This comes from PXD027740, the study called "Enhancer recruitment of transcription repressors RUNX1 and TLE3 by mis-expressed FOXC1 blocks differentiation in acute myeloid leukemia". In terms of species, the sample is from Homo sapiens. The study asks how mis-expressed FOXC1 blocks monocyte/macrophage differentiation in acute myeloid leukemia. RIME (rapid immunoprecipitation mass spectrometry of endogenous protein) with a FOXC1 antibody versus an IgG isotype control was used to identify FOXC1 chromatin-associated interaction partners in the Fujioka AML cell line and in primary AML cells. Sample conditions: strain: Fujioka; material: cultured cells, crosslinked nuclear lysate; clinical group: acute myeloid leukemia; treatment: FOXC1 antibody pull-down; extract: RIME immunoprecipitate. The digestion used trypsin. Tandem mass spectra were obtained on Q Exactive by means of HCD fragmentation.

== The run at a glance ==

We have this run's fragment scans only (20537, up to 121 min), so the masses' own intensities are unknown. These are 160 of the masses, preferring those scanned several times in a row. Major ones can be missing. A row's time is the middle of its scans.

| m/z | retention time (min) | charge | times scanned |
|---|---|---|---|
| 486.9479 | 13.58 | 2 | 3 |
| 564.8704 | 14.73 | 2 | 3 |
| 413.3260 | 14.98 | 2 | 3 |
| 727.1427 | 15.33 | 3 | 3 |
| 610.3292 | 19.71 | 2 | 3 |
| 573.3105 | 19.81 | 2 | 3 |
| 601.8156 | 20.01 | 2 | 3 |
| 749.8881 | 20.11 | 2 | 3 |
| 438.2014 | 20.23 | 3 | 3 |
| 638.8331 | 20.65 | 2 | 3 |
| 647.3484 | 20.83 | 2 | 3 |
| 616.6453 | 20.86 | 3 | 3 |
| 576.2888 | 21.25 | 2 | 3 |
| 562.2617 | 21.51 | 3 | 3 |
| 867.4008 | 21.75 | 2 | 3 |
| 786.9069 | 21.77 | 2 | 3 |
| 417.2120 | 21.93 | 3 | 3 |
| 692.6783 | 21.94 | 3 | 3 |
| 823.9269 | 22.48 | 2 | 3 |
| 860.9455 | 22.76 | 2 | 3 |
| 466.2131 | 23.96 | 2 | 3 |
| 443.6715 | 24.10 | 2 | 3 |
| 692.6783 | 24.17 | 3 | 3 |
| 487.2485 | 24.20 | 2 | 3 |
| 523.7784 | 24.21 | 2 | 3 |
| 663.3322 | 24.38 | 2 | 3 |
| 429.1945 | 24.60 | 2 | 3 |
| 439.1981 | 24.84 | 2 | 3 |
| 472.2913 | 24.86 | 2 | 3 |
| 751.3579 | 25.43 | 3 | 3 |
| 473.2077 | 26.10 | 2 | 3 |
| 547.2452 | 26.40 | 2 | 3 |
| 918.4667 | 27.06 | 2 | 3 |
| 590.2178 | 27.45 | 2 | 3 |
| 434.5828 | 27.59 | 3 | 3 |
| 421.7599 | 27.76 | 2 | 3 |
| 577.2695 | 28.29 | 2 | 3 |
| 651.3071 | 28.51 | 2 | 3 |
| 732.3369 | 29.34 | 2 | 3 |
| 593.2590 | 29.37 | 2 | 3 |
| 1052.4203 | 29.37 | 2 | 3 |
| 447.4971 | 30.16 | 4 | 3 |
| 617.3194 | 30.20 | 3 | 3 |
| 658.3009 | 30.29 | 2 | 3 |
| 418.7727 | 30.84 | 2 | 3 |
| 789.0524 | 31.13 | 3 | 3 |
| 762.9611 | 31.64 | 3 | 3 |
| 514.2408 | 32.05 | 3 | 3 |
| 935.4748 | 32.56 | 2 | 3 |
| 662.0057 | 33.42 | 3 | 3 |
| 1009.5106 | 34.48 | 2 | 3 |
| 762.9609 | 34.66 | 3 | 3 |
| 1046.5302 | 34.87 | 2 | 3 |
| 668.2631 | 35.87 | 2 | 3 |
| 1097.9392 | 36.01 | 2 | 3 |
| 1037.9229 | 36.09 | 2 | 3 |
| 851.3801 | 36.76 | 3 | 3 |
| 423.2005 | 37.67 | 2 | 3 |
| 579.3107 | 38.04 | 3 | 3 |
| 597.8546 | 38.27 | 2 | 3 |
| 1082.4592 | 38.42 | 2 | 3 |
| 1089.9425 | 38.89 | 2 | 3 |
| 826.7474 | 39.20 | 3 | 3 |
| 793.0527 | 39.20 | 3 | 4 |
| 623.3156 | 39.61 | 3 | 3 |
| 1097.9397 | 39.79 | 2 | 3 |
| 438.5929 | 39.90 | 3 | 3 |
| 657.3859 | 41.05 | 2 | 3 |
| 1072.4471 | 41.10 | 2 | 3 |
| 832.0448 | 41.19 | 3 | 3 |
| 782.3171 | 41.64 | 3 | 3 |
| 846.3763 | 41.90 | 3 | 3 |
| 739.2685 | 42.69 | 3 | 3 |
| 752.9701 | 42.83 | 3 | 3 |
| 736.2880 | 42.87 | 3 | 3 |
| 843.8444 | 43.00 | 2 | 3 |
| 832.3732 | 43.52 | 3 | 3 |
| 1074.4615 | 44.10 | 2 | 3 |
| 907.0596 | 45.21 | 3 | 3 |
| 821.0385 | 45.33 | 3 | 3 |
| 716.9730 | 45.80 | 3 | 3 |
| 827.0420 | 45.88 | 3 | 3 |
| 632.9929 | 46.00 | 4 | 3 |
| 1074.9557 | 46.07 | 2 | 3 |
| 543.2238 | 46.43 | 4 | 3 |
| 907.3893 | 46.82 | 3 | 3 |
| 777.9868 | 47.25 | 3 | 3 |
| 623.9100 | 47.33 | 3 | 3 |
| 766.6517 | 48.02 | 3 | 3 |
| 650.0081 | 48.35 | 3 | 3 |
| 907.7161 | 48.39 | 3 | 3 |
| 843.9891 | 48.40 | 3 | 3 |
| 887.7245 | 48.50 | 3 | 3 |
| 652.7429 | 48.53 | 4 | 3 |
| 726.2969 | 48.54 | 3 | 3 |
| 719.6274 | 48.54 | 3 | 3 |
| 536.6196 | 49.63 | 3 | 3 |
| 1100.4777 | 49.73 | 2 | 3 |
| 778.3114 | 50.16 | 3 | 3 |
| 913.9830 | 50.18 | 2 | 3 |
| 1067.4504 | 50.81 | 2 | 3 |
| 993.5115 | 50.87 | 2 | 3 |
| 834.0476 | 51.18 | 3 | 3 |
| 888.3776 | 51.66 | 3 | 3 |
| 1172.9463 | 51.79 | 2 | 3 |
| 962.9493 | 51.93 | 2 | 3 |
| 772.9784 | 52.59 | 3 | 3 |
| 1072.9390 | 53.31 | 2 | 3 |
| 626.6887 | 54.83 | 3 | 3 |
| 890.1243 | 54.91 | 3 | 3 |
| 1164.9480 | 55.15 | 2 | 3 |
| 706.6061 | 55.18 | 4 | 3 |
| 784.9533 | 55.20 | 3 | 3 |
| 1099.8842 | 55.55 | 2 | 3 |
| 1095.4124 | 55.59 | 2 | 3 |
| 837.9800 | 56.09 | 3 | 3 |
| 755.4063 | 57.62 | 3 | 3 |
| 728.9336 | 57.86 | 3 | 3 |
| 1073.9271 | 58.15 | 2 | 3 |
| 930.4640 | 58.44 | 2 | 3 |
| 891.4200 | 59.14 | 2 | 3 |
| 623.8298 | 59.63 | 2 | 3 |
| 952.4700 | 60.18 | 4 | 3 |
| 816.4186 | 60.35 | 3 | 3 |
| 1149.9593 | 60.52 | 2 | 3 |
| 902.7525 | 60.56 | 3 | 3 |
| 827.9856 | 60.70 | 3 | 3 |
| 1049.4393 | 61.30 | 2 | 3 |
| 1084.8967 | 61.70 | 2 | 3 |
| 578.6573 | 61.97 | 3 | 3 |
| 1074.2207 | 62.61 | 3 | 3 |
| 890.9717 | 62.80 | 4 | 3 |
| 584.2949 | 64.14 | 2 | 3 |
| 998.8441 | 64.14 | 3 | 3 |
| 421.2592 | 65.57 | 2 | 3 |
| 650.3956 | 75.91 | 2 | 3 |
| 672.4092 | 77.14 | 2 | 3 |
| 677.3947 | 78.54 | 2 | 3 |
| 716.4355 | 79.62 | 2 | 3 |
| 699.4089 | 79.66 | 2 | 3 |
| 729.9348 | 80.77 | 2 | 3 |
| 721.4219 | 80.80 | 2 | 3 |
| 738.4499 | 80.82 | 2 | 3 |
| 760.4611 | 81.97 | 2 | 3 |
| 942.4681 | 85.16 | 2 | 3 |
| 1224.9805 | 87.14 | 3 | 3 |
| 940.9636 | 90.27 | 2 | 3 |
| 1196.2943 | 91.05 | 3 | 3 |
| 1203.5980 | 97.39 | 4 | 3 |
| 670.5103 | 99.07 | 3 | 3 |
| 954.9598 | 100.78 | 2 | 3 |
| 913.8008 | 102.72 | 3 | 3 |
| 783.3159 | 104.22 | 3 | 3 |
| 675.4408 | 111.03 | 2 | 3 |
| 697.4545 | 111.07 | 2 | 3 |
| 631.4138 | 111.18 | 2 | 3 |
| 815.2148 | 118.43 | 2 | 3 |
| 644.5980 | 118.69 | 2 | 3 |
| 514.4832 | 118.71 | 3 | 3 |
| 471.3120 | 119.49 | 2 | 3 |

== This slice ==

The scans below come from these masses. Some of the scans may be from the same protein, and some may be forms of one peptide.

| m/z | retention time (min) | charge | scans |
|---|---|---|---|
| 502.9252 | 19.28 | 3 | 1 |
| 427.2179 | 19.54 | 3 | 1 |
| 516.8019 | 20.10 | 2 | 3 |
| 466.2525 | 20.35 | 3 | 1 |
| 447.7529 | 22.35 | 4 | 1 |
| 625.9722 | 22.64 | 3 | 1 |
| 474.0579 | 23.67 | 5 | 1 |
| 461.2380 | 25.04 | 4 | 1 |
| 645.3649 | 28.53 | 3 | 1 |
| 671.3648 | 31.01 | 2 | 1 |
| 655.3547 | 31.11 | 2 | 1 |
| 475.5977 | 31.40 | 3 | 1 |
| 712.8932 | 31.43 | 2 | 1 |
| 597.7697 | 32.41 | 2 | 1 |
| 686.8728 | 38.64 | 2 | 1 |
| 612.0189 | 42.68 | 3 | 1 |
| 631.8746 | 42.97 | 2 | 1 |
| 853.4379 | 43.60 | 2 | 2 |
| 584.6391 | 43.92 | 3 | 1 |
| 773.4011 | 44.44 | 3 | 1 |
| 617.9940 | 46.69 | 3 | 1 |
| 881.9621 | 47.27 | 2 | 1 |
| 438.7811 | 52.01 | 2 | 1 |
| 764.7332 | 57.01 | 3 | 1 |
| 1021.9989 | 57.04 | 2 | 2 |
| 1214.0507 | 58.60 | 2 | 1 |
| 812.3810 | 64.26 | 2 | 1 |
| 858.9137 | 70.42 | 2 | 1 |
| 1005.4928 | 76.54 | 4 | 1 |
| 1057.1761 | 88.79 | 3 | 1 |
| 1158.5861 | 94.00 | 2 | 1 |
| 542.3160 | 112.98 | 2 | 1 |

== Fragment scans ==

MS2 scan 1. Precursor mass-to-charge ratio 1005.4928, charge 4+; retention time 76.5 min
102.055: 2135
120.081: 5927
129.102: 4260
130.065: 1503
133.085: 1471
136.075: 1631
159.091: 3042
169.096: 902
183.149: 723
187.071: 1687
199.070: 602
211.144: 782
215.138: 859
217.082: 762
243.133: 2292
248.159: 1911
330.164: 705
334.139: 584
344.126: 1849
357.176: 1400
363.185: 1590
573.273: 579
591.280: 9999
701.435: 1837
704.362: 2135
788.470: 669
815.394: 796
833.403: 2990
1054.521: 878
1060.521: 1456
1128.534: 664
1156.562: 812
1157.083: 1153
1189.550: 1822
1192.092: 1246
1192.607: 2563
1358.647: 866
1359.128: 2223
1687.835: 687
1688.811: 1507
Rank 1: KVFVGGLSPDTSEEQIKEYFGAFGEIENIELPMDTK as its M+1 isotope
Est. probability: 70%
Alternatives: KVFVGGLSPDTSEEQIKEYFGAFGEIEN[+0.9840]IELPMDTK (10%); anything else (20%)
Annotation, taking the likeliest candidate: 102.06: imm E, 120.08: imm F, 129.10: y1-18, 136.08: imm Y, 187.07: internal GE, 199.07: internal DT-18, 211.14: b2-17, 215.14: internal EI-28, 217.08: internal DT, 243.13: internal EI, 248.16: y2, 334.14: internal FGE, 344.13: internal PMD, 357.18: internal IEN, 363.19: y3, 573.27: y5-18, 591.28: y5, 701.44: b7, 704.36: y6, 788.47: b8, 815.39: y21^3, 833.40: y7, 1054.52: b19^2, 1060.52: y9, 1156.56: b21^2, 1189.55: y10, 1192.09: b22^2, 1358.65: b25^2, 1687.84: b16, 1688.81: y15-18

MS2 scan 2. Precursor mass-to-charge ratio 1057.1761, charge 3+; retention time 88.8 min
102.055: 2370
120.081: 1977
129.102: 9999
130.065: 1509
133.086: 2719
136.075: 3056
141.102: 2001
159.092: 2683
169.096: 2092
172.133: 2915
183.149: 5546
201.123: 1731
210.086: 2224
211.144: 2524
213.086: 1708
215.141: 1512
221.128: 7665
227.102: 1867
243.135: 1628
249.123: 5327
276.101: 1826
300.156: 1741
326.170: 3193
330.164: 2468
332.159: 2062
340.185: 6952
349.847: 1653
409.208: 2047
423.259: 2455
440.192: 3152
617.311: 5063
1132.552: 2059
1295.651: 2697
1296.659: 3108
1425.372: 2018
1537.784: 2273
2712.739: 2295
Rank 1: unknown

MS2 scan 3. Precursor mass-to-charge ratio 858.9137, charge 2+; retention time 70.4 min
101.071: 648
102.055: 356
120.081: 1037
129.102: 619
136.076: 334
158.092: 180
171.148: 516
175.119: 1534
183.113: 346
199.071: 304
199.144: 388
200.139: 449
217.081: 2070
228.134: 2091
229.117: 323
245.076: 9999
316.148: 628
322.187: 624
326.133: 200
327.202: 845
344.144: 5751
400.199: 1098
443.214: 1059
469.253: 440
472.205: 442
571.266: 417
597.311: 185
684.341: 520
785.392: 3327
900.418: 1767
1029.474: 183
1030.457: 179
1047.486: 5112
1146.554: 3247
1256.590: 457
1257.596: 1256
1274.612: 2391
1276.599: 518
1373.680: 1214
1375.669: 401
Rank 1: DEVVQVFDTSQFFR
Est. probability: 99%
Alternatives: none in contention
Annotation: 101.07: imm Q, 102.06: imm E, 120.08: imm F, 158.09: y1-17, 171.15: internal VV-28, 175.12: y1, 199.14: internal VV, 200.14: internal VQ-28, 217.08: a2, 228.13: internal VQ, 229.12: internal EV, 245.08: b2, 316.15: a3, 322.19: y2, 326.13: b3-18, 327.20: internal VVQ, 344.14: b3, 443.21: b4, 469.25: y3, 571.27: b5, 597.31: y4, 684.34: y5, 785.39: y6, 900.42: y7, 1029.47: y8-18, 1030.46: y8-17, 1047.49: y8, 1146.55: y9, 1256.59: y10-18, 1257.60: y10-17, 1274.61: y10, 1373.68: y11

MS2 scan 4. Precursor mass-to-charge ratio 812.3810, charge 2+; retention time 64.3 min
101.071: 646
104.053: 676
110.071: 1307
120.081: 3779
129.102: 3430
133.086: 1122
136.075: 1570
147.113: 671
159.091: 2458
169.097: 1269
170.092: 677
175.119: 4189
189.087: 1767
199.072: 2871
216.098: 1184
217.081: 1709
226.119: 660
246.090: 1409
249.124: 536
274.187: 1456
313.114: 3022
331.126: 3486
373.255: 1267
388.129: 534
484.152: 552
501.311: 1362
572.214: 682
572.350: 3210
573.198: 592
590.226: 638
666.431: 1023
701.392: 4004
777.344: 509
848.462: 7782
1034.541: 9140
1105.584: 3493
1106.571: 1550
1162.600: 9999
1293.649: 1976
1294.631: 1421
Rank 1: DTNMGAWFEAQVVR
Est. probability: 99%
Alternatives: none in contention
Annotation: 101.07: imm Q, 104.05: imm M, 120.08: imm F, 159.09: imm W, 175.12: y1, 189.09: a2, 199.07: b2-18, 216.10: internal TN, 217.08: b2, 246.09: internal NM, 274.19: y2, 313.11: b3-18, 331.13: b3, 373.26: y3, 501.31: y4, 572.21: b6-18, 572.35: y5, 573.20: b6-17, 590.23: b6, 701.39: y6, 848.46: y7, 1034.54: y8, 1105.58: y9, 1162.60: y10, 1293.65: y11

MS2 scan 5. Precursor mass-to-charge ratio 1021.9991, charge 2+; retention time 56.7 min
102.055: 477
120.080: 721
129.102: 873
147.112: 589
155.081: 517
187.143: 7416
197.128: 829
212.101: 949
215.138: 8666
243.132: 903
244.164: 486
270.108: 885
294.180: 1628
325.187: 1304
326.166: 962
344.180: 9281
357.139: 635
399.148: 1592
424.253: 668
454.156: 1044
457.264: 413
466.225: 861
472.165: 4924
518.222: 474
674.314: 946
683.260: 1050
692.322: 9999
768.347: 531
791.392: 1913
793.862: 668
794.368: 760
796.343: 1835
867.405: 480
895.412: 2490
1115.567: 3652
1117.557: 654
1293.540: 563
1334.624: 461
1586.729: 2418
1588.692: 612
Rank 1: no confident match

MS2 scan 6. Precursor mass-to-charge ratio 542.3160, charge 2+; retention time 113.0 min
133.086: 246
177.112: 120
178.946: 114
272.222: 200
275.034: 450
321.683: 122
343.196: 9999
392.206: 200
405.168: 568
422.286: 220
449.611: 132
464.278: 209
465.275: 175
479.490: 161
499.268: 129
Rank 1: unidentified

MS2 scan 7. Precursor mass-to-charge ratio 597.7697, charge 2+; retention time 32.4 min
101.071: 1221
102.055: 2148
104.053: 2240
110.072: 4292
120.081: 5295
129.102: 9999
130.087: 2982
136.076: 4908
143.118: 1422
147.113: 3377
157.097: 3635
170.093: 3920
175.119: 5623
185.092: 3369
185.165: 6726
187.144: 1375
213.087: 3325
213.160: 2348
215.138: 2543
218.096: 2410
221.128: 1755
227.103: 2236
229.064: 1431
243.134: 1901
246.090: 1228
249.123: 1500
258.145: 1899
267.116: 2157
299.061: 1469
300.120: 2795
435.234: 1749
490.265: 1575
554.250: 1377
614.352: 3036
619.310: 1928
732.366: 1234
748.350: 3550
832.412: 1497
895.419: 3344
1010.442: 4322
Rank 1: SPDFEEVTDR
Est. probability: 99%
Alternatives: none in contention
Annotation: 102.06: imm E, 120.08: imm F, 157.10: a2, 175.12: y1, 185.09: b2, 300.12: b3, 490.27: y4, 554.25: y9^2, 619.31: y5, 748.35: y6, 895.42: y7, 1010.44: y8

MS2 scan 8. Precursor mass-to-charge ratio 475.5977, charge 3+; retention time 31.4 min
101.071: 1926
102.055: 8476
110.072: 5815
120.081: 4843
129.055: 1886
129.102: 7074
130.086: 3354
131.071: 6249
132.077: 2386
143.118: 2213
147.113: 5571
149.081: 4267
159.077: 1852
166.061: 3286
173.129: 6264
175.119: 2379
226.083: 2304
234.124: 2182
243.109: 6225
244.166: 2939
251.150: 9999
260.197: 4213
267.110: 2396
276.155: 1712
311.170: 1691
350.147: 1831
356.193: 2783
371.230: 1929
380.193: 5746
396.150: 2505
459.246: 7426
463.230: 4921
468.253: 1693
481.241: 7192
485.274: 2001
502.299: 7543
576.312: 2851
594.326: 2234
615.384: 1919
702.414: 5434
Rank 1: IHETIESINQLK
Est. probability: 99%
Alternatives: none in contention
Annotation: 101.07: imm Q, 102.06: imm E, 110.07: imm H, 129.10: y1-18, 130.09: y1-17, 147.11: y1, 243.11: internal NQ, 251.15: b2, 260.20: y2, 267.11: internal HE, 356.19: internal INQ, 371.23: y3-17, 380.19: b3, 463.23: b4-18, 481.24: b4, 485.27: y4-17, 502.30: y4, 576.31: b5-18, 594.33: b5, 615.38: y5, 702.41: y6

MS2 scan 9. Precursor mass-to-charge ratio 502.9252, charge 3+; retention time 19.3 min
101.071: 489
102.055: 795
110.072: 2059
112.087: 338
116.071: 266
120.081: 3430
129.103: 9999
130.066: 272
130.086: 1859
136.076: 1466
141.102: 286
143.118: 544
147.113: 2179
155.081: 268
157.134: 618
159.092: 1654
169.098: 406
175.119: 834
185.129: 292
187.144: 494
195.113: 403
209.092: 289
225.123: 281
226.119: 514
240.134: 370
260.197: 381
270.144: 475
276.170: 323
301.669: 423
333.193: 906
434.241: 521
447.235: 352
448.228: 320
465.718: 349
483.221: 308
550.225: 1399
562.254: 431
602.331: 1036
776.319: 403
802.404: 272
Rank 1: FKEGDKAEPATWK
Est. probability: 99%
Alternatives: none in contention
Annotation: 102.06: imm E, 120.08: imm F, 129.10: y1-18, 130.09: y1-17, 147.11: y1, 159.09: imm W, 270.14: internal PAT, 276.17: b2, 301.67: y5^2, 333.19: y2, 434.24: y3, 602.33: y5, 802.40: y7

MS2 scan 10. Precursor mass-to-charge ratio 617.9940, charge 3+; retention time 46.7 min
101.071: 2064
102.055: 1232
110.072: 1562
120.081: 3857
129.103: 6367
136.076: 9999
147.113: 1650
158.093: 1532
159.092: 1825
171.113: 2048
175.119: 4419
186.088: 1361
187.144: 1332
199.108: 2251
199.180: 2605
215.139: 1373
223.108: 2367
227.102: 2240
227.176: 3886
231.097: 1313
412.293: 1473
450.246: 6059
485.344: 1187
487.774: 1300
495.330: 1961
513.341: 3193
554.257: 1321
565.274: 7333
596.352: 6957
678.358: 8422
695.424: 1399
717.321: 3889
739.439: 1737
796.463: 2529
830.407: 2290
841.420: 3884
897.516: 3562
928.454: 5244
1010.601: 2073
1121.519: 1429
Rank 1: K[+14.0157]LGVTPEGQSYLDQFR
Est. probability: 30%
Alternatives: anything else (70%)
Annotation: 101.07: imm Q, 102.06: imm E, 120.08: imm F, 136.08: imm Y, 158.09: y1-17, 171.11: internal LG, 175.12: y1, 186.09: internal GQ, 199.11: internal TP, 227.10: internal PE, 412.29: b4, 450.25: y3, 485.34: a5, 495.33: b5-18, 513.34: b5, 565.27: y4, 678.36: y5, 739.44: b7, 796.46: b8, 841.42: y6, 928.45: y7

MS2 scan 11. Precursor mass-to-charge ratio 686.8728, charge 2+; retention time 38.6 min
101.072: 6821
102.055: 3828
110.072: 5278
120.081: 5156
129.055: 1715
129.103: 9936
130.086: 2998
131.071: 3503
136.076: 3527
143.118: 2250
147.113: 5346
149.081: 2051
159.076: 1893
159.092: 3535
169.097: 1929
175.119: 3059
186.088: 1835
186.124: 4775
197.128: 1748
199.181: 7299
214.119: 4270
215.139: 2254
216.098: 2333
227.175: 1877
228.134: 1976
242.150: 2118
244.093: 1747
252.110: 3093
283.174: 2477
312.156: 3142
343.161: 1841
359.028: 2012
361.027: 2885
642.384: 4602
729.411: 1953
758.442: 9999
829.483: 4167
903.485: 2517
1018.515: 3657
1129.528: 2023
Rank 1: LLQDSSSPVDLAK
Est. probability: 99%
Alternatives: none in contention
Annotation: 101.07: imm Q, 129.10: y1-18, 130.09: y1-17, 147.11: y1, 199.18: a2, 227.18: b2, 312.16: internal PVD, 642.38: y6, 729.41: y7, 903.49: y9, 1018.52: y10, 1129.53: y11-17

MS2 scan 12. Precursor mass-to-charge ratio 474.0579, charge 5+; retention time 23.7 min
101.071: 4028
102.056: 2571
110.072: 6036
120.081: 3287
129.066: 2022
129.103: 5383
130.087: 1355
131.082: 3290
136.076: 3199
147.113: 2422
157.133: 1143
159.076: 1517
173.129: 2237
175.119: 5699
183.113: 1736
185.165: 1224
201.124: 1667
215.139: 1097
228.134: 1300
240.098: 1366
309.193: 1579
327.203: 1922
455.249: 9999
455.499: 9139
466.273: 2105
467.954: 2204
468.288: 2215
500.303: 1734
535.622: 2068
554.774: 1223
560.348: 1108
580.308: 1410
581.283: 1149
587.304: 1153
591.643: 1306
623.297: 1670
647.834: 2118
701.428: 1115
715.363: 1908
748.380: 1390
Rank 1: QVVIQQQIAIHHQQQFQHR
Est. probability: 90%
Alternatives: none in contention
Annotation: 101.07: a1, 110.07: imm H, 120.08: imm F, 175.12: y1, 228.13: b2, 309.19: b3-18, 327.20: b3, 554.77: y8^2, 587.30: y4, 623.30: y9^2, 715.36: y5

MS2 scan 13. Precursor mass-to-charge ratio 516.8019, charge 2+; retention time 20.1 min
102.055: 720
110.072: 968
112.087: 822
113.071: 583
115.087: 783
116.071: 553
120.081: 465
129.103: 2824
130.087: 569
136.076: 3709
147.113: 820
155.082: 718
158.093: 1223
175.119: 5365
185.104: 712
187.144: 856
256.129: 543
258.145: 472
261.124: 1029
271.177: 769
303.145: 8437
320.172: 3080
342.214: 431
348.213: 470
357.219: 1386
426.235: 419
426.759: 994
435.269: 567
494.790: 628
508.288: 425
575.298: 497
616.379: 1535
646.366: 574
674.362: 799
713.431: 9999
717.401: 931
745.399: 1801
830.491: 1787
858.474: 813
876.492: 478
Rank 1: YRPGTVALR
Est. probability: 99%
Alternatives: none in contention
Annotation: 112.09: imm R-17, 136.08: imm Y, 155.08: internal PG, 158.09: y1-17, 175.12: y1, 256.13: internal PGT, 258.15: internal GTV, 271.18: y2-17, 303.15: b2-17, 320.17: b2, 342.21: y3-17, 348.21: y7-18^2, 357.22: y7^2, 426.24: internal PGTVA, 426.76: y8-17^2, 435.27: y8^2, 508.29: prec-17^2, 575.30: b5, 616.38: y6, 646.37: a6, 674.36: b6, 713.43: y7, 717.40: a7, 745.40: b7

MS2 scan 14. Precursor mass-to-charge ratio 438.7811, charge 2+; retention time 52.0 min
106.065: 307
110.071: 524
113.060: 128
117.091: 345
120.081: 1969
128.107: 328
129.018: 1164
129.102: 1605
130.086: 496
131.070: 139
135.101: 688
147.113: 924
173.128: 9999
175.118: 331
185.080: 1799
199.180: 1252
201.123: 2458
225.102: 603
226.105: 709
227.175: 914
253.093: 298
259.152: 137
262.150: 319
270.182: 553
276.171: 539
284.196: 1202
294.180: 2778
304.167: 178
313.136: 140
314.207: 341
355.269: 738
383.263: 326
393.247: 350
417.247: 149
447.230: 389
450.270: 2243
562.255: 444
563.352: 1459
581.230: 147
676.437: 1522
Rank 1: SLLIGVFK
Est. probability: 99%
Alternatives: none in contention
Annotation: 120.08: imm F, 129.10: y1-18, 130.09: y1-17, 147.11: y1, 173.13: a2, 199.18: internal LL-28, 201.12: b2, 227.18: internal LL, 270.18: internal IGV, 276.17: y2-18, 284.20: internal LIG, 294.18: y2, 304.17: internal GVF, 314.21: b3, 383.26: internal LIGV, 393.25: y3, 417.25: internal IGVF, 450.27: y4, 563.35: y5, 676.44: y6

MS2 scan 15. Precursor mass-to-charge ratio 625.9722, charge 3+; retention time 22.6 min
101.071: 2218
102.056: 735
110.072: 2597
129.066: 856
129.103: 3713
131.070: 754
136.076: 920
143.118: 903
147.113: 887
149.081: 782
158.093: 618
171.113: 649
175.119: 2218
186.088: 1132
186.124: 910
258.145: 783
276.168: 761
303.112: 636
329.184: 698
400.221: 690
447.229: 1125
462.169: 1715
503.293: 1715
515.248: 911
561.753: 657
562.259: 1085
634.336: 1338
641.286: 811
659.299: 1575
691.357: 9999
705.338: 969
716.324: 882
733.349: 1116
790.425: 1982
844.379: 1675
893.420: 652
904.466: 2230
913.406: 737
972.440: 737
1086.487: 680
Rank 1: KAEADGSGQQNVGMNLTR
Est. probability: 99%
Alternatives: none in contention
Annotation: 101.07: imm Q, 102.06: imm E, 158.09: y1-17, 175.12: y1, 186.09: internal GQ, 186.12: y3-18^2, 276.17: y2, 303.11: internal GMN, 329.18: b3, 400.22: b4, 503.29: y4, 515.25: b5, 634.34: y5, 641.29: b7-18, 659.30: b7, 691.36: y6, 716.32: b8, 790.43: y7, 844.38: b9, 904.47: y8, 972.44: b10, 1086.49: b11

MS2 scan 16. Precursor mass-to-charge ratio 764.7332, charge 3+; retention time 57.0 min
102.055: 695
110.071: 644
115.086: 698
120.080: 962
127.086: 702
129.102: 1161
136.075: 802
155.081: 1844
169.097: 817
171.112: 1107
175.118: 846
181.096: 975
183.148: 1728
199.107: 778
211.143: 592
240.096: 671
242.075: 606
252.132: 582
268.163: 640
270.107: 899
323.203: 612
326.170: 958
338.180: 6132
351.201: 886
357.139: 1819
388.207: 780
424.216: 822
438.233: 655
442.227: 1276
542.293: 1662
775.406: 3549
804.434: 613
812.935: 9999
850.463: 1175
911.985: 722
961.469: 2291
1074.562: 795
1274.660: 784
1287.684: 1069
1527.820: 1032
Rank 1: DSGPLPTPPGVSLLGEPPKDYR
Est. probability: 90%
Alternatives: none in contention
Annotation: 102.06: imm E, 127.09: internal GP-28, 136.08: imm Y, 155.08: internal GP, 171.11: internal LG, 175.12: y1, 181.10: internal PT-18, 183.15: internal PL-28, 199.11: internal PT, 211.14: internal PL, 242.08: b3-18, 252.13: internal PPG, 268.16: internal GPL, 338.18: y2, 351.20: internal PPGV, 357.14: b4, 388.21: y6^2, 438.23: internal PPKD, 775.41: y6, 812.94: y15^2, 911.99: y17^2, 961.47: y8, 1074.56: y9, 1274.66: y11, 1527.82: y14

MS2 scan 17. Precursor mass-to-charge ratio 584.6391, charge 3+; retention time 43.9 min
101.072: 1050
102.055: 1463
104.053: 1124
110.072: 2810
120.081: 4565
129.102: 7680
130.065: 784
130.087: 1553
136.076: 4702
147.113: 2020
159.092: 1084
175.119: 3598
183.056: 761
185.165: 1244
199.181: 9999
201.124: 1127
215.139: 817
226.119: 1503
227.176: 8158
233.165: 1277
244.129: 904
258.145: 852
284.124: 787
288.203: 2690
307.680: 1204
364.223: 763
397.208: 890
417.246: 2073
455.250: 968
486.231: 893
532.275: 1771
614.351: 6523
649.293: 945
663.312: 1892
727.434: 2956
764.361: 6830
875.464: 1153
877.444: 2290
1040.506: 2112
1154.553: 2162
Rank 1: ILAGDKNYITMDELR
Est. probability: 99%
Alternatives: none in contention
Annotation: 102.06: imm E, 104.05: imm M, 136.08: imm Y, 175.12: y1, 199.18: a2, 215.14: internal IT, 227.18: b2, 244.13: internal DK, 288.20: y2, 417.25: y3, 532.28: y4, 663.31: y5, 764.36: y6, 875.46: b8, 877.44: y7, 1040.51: y8, 1154.55: y9

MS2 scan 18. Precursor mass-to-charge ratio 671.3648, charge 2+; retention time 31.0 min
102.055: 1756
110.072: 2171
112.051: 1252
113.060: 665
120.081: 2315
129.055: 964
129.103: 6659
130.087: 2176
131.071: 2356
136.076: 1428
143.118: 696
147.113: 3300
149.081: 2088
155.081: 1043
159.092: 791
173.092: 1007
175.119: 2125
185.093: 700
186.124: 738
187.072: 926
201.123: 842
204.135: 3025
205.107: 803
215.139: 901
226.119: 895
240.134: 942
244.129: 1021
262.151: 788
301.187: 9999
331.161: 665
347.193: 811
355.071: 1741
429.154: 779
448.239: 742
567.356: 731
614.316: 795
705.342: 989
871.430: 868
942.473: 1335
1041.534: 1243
Rank 1: KDSPSVWAAVPGK
Est. probability: 99%
Alternatives: none in contention
Annotation: 129.10: y1-18, 130.09: y1-17, 147.11: y1, 155.08: internal PG, 159.09: imm W, 185.09: internal SP, 186.12: y2-18, 204.14: y2, 226.12: b2-18, 244.13: b2, 301.19: y3, 331.16: b3, 614.32: b6, 871.43: b8, 942.47: b9, 1041.53: b10

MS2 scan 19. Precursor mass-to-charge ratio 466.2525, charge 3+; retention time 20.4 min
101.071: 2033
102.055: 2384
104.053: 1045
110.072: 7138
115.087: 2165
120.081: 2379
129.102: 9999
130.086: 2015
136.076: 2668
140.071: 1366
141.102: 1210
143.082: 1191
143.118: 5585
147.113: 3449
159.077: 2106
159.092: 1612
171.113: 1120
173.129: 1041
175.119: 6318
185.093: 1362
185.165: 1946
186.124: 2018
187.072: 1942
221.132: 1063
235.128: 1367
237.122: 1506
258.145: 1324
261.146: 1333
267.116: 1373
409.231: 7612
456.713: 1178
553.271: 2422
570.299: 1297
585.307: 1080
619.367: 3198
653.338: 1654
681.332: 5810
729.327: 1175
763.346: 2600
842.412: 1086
Rank 1: [-17.0265]-QTPSRQPPLPHR
Est. probability: 90%
Alternatives: none in contention
Annotation: 101.07: imm Q, 110.07: imm H, 175.12: y1, 185.09: a2, 409.23: y3, 553.27: b5, 619.37: y5, 653.34: a6, 681.33: b6

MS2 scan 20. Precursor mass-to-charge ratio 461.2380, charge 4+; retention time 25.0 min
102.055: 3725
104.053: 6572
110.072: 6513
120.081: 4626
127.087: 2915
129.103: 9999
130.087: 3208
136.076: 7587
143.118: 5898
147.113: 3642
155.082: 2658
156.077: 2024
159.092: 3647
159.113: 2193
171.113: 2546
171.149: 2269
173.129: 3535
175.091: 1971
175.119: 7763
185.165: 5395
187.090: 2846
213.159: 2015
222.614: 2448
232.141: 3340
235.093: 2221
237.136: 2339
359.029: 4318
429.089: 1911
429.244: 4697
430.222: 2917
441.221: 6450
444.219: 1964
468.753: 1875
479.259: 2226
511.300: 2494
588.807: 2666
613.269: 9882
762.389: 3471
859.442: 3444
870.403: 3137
Rank 1: PGPRPPAGELGSIGDHER
Est. probability: 90%
Alternatives: none in contention
Annotation: 102.06: imm E, 110.07: imm H, 127.09: a2, 155.08: b2, 175.12: y1, 430.22: b9^2, 441.22: y3, 613.27: y5, 859.44: b9, 870.40: y8

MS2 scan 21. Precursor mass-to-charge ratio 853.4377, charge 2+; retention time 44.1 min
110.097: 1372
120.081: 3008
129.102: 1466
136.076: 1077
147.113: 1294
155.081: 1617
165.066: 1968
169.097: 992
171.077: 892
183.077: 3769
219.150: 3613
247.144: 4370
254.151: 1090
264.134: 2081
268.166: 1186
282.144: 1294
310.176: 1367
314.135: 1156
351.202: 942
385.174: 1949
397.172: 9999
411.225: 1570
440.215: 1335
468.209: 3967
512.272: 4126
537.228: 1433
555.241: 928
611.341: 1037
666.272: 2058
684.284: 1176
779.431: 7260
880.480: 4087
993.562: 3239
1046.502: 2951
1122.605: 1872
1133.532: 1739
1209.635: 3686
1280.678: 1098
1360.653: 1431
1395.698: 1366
Rank 1: VFVGGLSPDTSEEQIK
Est. probability: 90%
Alternatives: none in contention
Annotation: 120.08: imm F, 129.10: y1-18, 147.11: y1, 219.15: a2, 247.14: b2, 1046.50: y9, 1133.53: y10, 1360.65: y13

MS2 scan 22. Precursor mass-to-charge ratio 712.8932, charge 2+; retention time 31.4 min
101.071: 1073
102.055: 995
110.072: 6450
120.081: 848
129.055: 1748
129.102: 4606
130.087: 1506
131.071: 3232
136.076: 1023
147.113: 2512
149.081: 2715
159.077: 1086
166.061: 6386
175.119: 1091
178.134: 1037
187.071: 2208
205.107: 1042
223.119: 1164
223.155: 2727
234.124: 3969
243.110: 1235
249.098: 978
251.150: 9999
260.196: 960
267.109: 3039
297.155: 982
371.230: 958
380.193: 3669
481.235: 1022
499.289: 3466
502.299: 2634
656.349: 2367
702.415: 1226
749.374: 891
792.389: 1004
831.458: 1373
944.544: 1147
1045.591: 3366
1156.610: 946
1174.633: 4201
Same neutral mass as scan 8, in a different charge state and at about the same time. Shared peaks include that scan's b2, b3, y1, y2, y4 and y6.
Rank 1: IHETIESINQLK
Est. probability: 99%
Alternatives: none in contention
Annotation: 101.07: imm Q, 102.06: imm E, 110.07: imm H, 129.10: y1-18, 130.09: y1-17, 147.11: y1, 223.16: a2, 243.11: internal NQ, 249.10: internal HE-18, 251.15: b2, 260.20: y2, 267.11: internal HE, 371.23: y3-17, 380.19: b3, 502.30: y4, 656.35: y11^2, 702.42: y6, 792.39: b7-18, 831.46: y7, 944.54: y8, 1045.59: y9, 1174.63: y10

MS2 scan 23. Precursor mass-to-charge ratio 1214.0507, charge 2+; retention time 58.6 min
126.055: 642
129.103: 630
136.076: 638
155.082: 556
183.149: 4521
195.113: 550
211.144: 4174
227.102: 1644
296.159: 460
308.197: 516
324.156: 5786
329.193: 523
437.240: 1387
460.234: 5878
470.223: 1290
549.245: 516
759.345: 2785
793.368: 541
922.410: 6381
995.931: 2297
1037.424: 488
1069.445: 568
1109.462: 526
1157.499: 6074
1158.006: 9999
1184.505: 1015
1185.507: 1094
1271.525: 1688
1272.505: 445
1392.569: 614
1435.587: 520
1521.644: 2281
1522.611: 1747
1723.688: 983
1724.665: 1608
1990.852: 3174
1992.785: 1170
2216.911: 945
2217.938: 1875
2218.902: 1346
Rank 1: LPPEPGLSDSYSFDYPSDMGPR
Est. probability: 99%
Alternatives: none in contention
Annotation: 136.08: imm Y, 155.08: internal PG, 183.15: a2, 195.11: internal PP, 211.14: b2, 227.10: internal PE, 308.20: b3, 324.16: internal PPE, 329.19: y3, 437.24: b4, 460.23: y4, 470.22: internal PGLSD, 759.35: y7, 922.41: y8, 995.93: y18^2, 1157.50: y21^2, 1158.01: y21^2 M+1, 1184.51: y10, 1185.51: y10 M+1, 1271.53: y11, 1521.64: y13, 1723.69: y15, 1990.85: y18

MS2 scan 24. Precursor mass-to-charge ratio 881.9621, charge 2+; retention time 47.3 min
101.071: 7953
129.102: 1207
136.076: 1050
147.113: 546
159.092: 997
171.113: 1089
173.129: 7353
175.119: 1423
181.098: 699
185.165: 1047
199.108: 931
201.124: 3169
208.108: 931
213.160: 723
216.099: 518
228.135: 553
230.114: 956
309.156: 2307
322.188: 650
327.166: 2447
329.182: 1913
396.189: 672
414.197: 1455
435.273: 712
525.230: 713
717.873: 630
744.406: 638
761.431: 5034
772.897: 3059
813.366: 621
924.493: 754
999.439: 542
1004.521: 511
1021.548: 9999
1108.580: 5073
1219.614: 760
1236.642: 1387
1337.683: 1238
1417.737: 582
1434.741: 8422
Rank 1: TVQPTQSPYPTQLFR
Est. probability: 99%
Alternatives: none in contention
Annotation: 101.07: imm Q, 136.08: imm Y, 171.11: internal PT-28, 173.13: a2, 175.12: y1, 181.10: internal PT-18, 199.11: internal PT, 201.12: b2, 216.10: internal QS, 228.14: internal VQ, 230.11: internal TQ, 309.16: internal QPT-18, 322.19: y2, 327.17: internal QPT, 329.18: b3, 414.20: internal PTQS, 435.27: y3, 717.87: y12^2, 744.41: y6-17, 761.43: y6, 772.90: y13-18^2, 924.49: y7, 1004.52: y8-17, 1021.55: y8, 1108.58: y9, 1219.61: y10-17, 1236.64: y10, 1337.68: y11, 1434.74: y12

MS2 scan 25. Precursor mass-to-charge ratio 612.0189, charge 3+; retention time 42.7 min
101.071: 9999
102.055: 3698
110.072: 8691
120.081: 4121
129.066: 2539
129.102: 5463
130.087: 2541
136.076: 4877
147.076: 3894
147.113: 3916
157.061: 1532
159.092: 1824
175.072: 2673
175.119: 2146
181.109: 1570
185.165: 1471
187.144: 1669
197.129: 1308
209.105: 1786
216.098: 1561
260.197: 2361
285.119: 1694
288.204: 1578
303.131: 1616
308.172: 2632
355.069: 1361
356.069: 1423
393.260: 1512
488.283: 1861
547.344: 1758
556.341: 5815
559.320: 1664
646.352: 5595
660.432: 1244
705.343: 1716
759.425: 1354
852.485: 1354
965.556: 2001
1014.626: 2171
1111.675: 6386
Rank 1: SSQLVAHPPGTVITSVIK
Est. probability: 90%
Alternatives: none in contention
Annotation: 101.07: imm Q, 110.07: imm H, 129.10: y1-18, 130.09: y1-17, 147.08: a2, 147.11: y1, 157.06: b2-18, 175.07: b2, 181.11: internal AH-28, 209.11: internal AH, 216.10: internal SQ, 260.20: y2, 285.12: b3-18, 303.13: b3, 308.17: internal VAH, 547.34: y5, 556.34: y11^2, 660.43: y6, 1014.63: y10, 1111.68: y11

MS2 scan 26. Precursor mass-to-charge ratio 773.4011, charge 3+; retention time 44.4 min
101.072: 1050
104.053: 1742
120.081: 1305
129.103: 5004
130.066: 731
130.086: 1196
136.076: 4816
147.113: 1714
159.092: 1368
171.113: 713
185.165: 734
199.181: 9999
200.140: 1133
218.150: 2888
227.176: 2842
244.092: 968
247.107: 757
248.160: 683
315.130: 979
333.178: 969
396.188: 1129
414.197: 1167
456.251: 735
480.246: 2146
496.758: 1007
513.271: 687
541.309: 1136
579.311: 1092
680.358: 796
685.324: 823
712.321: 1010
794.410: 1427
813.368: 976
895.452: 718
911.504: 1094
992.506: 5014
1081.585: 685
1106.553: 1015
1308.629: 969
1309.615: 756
Rank 1: LIGDAAKNQVAMNPTNTVFDAK
Est. probability: 99%
Alternatives: none in contention
Annotation: 101.07: imm Q, 104.05: imm M, 120.08: imm F, 129.10: y1-18, 130.09: y1-17, 147.11: y1, 171.11: internal IG, 199.18: a2, 200.14: y2-18, 218.15: y2, 227.18: b2, 244.09: internal GDA, 315.13: internal GDAA, 333.18: y3, 414.20: internal PTNT, 456.25: b9^2, 480.25: y4, 496.76: y9^2, 513.27: internal PTNTV, 541.31: b11^2, 579.31: y5, 680.36: y6, 794.41: y7, 895.45: y8, 911.50: b9, 992.51: y9, 1106.55: y10, 1308.63: y12

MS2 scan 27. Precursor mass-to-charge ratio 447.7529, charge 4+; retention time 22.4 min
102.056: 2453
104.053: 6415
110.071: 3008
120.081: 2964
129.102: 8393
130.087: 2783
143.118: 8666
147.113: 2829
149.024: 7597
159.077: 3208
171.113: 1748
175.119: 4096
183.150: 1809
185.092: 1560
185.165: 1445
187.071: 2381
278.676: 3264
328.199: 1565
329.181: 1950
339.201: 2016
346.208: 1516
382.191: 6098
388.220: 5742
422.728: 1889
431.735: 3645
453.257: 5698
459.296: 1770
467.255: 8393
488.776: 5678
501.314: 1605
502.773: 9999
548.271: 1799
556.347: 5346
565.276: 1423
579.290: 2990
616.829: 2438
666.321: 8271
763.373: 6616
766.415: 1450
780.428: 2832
Rank 1: RRPLHDSAALDPLQAK
Est. probability: 99%
Alternatives: none in contention
Annotation: 110.07: imm H, 129.10: y1-18, 130.09: y1-17, 147.11: y1, 175.12: b4^3, 278.68: y5^2, 328.20: y3-18, 329.18: y3-17, 339.20: internal PLQ, 346.21: y3, 388.22: b6^2, 422.73: b7-18^2, 431.74: b7^2, 459.30: y4, 467.26: b8^2, 502.77: b9^2, 556.35: y5, 616.83: b11^2

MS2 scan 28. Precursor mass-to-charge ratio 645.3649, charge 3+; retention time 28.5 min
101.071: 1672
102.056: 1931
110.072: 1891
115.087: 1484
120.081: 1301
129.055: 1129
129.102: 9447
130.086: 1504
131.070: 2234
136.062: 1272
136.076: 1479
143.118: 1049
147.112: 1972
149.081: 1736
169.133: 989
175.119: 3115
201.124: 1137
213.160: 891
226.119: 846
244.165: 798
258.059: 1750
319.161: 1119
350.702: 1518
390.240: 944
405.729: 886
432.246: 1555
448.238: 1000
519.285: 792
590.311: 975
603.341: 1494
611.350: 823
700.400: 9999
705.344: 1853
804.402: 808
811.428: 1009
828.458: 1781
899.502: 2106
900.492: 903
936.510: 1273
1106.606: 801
Rank 1: AAKPKDPVEVAQPSEVLR
Est. probability: 90%
Alternatives: none in contention
Annotation: 101.07: imm Q, 102.06: imm E, 115.09: a2, 175.12: y1, 350.70: y6^2, 405.73: y7-18^2, 603.34: y5, 611.35: b6, 700.40: y6, 811.43: y7-17, 828.46: y7, 899.50: y8, 936.51: b9, 1106.61: b11

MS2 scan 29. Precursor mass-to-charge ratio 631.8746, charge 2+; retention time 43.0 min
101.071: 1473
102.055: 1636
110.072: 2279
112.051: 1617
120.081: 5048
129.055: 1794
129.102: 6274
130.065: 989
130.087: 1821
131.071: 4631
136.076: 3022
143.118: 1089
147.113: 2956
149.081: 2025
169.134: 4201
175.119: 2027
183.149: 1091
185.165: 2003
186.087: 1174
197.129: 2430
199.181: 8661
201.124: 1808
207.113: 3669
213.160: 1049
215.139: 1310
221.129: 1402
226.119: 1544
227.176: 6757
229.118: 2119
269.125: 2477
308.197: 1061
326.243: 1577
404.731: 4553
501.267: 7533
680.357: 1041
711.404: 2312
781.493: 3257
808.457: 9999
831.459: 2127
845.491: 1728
Rank 1: LIVEPPLPQEK
Est. probability: 99%
Alternatives: none in contention
Annotation: 101.07: imm Q, 102.06: imm E, 129.10: y1-18, 130.09: y1-17, 147.11: y1, 199.18: a2, 227.18: b2, 308.20: internal PPL, 326.24: b3, 404.73: y7^2, 501.27: y4, 711.40: y6, 808.46: y7

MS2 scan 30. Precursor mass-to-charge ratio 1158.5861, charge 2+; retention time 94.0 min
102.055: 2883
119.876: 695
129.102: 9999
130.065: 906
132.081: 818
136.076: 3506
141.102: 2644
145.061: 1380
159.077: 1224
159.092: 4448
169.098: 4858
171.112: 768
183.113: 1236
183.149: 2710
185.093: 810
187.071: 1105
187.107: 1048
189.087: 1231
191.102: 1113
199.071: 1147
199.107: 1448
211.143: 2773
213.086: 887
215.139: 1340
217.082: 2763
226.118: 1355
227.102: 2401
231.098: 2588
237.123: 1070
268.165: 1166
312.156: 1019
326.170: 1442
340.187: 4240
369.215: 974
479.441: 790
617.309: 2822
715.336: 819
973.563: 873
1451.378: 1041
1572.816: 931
Rank 1: not identified

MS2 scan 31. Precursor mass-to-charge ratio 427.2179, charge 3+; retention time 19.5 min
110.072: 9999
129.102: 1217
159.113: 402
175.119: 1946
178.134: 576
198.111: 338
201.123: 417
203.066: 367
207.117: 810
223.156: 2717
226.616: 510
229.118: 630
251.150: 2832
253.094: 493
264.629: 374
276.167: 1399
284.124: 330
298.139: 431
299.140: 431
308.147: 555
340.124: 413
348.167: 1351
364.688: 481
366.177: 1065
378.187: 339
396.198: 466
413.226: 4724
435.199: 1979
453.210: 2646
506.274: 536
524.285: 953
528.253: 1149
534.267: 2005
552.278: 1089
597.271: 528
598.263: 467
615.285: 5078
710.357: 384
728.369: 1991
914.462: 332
Rank 1: HLDSVLSDHTR
Est. probability: 99%
Alternatives: none in contention
Annotation: 110.07: imm H, 175.12: y1, 198.11: y3-18^2, 201.12: internal LS, 203.07: internal DS, 207.12: y3^2, 223.16: a2, 229.12: internal LD, 251.15: b2, 253.09: internal DH, 264.63: y4^2, 276.17: y2, 299.14: y5-18^2, 308.15: y5^2, 340.12: internal SDH, 348.17: b3-18, 364.69: y6^2, 366.18: b3, 396.20: y3-17, 413.23: y3, 435.20: b4-18, 453.21: b4, 524.29: a5, 528.25: y4, 534.27: b5-18, 552.28: b5, 597.27: y5-18, 598.26: y5-17, 615.29: y5, 710.36: y6-18, 728.37: y6, 914.46: y8

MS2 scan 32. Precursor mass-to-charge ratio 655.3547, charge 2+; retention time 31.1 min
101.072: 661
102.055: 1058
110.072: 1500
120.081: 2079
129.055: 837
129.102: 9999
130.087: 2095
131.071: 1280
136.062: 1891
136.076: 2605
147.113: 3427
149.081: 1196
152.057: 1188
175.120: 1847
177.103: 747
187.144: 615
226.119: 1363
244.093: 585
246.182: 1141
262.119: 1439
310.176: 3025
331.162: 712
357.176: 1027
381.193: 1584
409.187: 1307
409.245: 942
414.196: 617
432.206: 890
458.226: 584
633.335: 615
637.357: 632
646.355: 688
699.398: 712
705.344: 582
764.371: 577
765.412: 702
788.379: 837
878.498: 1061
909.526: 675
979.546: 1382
Rank 1: SDKTLQDIVYK
Est. probability: 99%
Alternatives: none in contention
Annotation: 101.07: imm Q, 129.10: y1-18, 130.09: y1-17, 136.08: imm Y, 147.11: y1, 310.18: y2, 331.16: b3, 357.18: internal LQD, 409.25: y3, 414.20: b4-18, 432.21: b4, 458.23: internal TLQD, 637.36: y5, 646.36: prec-18^2, 765.41: y6, 788.38: b7, 878.50: y7, 979.55: y8

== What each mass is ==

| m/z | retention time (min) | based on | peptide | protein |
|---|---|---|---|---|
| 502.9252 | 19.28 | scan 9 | FKEGDKAEPATWK | IRF8 |
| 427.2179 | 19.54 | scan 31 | HLDSVLSDHTR | WASHC4 |
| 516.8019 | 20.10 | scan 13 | YRPGTVALR | H3-3A (or a close relative) |
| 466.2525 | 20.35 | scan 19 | [-17.0265]-QTPSRQPPLPHR | KHDRBS1 |
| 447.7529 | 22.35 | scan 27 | RRPLHDSAALDPLQAK | TCF12 |
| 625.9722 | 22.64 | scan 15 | KAEADGSGQQNVGMNLTR | PHC1 |
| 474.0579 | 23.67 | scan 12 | QVVIQQQIAIHHQQQFQHR | PHC1 |
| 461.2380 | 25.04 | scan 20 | PGPRPPAGELGSIGDHER | CEBPB |
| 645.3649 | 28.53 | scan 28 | AAKPKDPVEVAQPSEVLR | ELF1 |
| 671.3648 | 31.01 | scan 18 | KDSPSVWAAVPGK | PFN1 |
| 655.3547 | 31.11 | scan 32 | SDKTLQDIVYK | BMI1 (or a close relative) |
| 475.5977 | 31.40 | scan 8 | IHETIESINQLK | SMARCD2 (or a close relative) |
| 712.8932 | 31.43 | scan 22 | IHETIESINQLK | SMARCD2 (or a close relative) |
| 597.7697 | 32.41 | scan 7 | SPDFEEVTDR | IRF8 |
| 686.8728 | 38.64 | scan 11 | LLQDSSSPVDLAK | NCOA2 |
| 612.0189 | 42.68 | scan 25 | SSQLVAHPPGTVITSVIK | ELF1 |
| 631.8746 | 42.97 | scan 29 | LIVEPPLPQEK | GSE1 |
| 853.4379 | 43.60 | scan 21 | VFVGGLSPDTSEEQIK | HNRNPDL |
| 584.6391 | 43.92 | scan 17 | ILAGDKNYITMDELR | ACTN1 |
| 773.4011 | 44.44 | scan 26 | LIGDAAKNQVAMNPTNTVFDAK | HSPA8 |
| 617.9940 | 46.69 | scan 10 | K[+14.0157]LGVTPEGQSYLDQFR (only a guess) | WASHC4, if the peptide is right |
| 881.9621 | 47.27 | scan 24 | TVQPTQSPYPTQLFR | ELF1 |
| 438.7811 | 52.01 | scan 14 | SLLIGVFK | CHD8 (or a close relative) |
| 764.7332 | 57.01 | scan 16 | DSGPLPTPPGVSLLGEPPKDYR | RAVER1 |
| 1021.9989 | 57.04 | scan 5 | no label | - |
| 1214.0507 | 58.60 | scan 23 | LPPEPGLSDSYSFDYPSDMGPR | RAVER1 |
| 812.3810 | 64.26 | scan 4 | DTNMGAWFEAQVVR | UHRF1 |
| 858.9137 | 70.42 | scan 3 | DEVVQVFDTSQFFR | IRF8 |
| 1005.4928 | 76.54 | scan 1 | KVFVGGLSPDTSEEQIKEYFGAFGEIENIELPMDTK as its M+1 isotope (modification uncertain) | HNRNPDL |
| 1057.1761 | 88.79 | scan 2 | no label | - |
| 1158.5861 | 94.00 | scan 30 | no label | - |
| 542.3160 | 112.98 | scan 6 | no label | - |

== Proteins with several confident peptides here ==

- Scans 1 and 21: 2 peptides of Heterogeneous nuclear ribonucleoprotein D-like (HNRNPDL, O14979). These scans cover residues 234-269 of its 420 residues.
- Scans 3, 7 and 9: 3 peptides of Interferon regulatory factor 8 (IRF8, Q02556). These scans cover residues 67-79, 89-98 and 316-329 of its 426 residues.
- Scans 12 and 15: 2 peptides of Polyhomeotic-like protein 1 (PHC1, P78364). These scans cover residues 338-355 and 392-410 of its 1004 residues.
- Scans 16 and 23: 2 peptides of Isoform 2 of Ribonucleoprotein PTB-binding 1 (RAVER1, Q8IY67-2). These scans cover residues 482-503 and 574-595 of its 739 residues.
- Scans 24, 25 and 28: 3 peptides of ETS-related transcription factor Elf-1 (ELF1, P32519). These scans cover residues 352-384 and 541-558 of its 619 residues.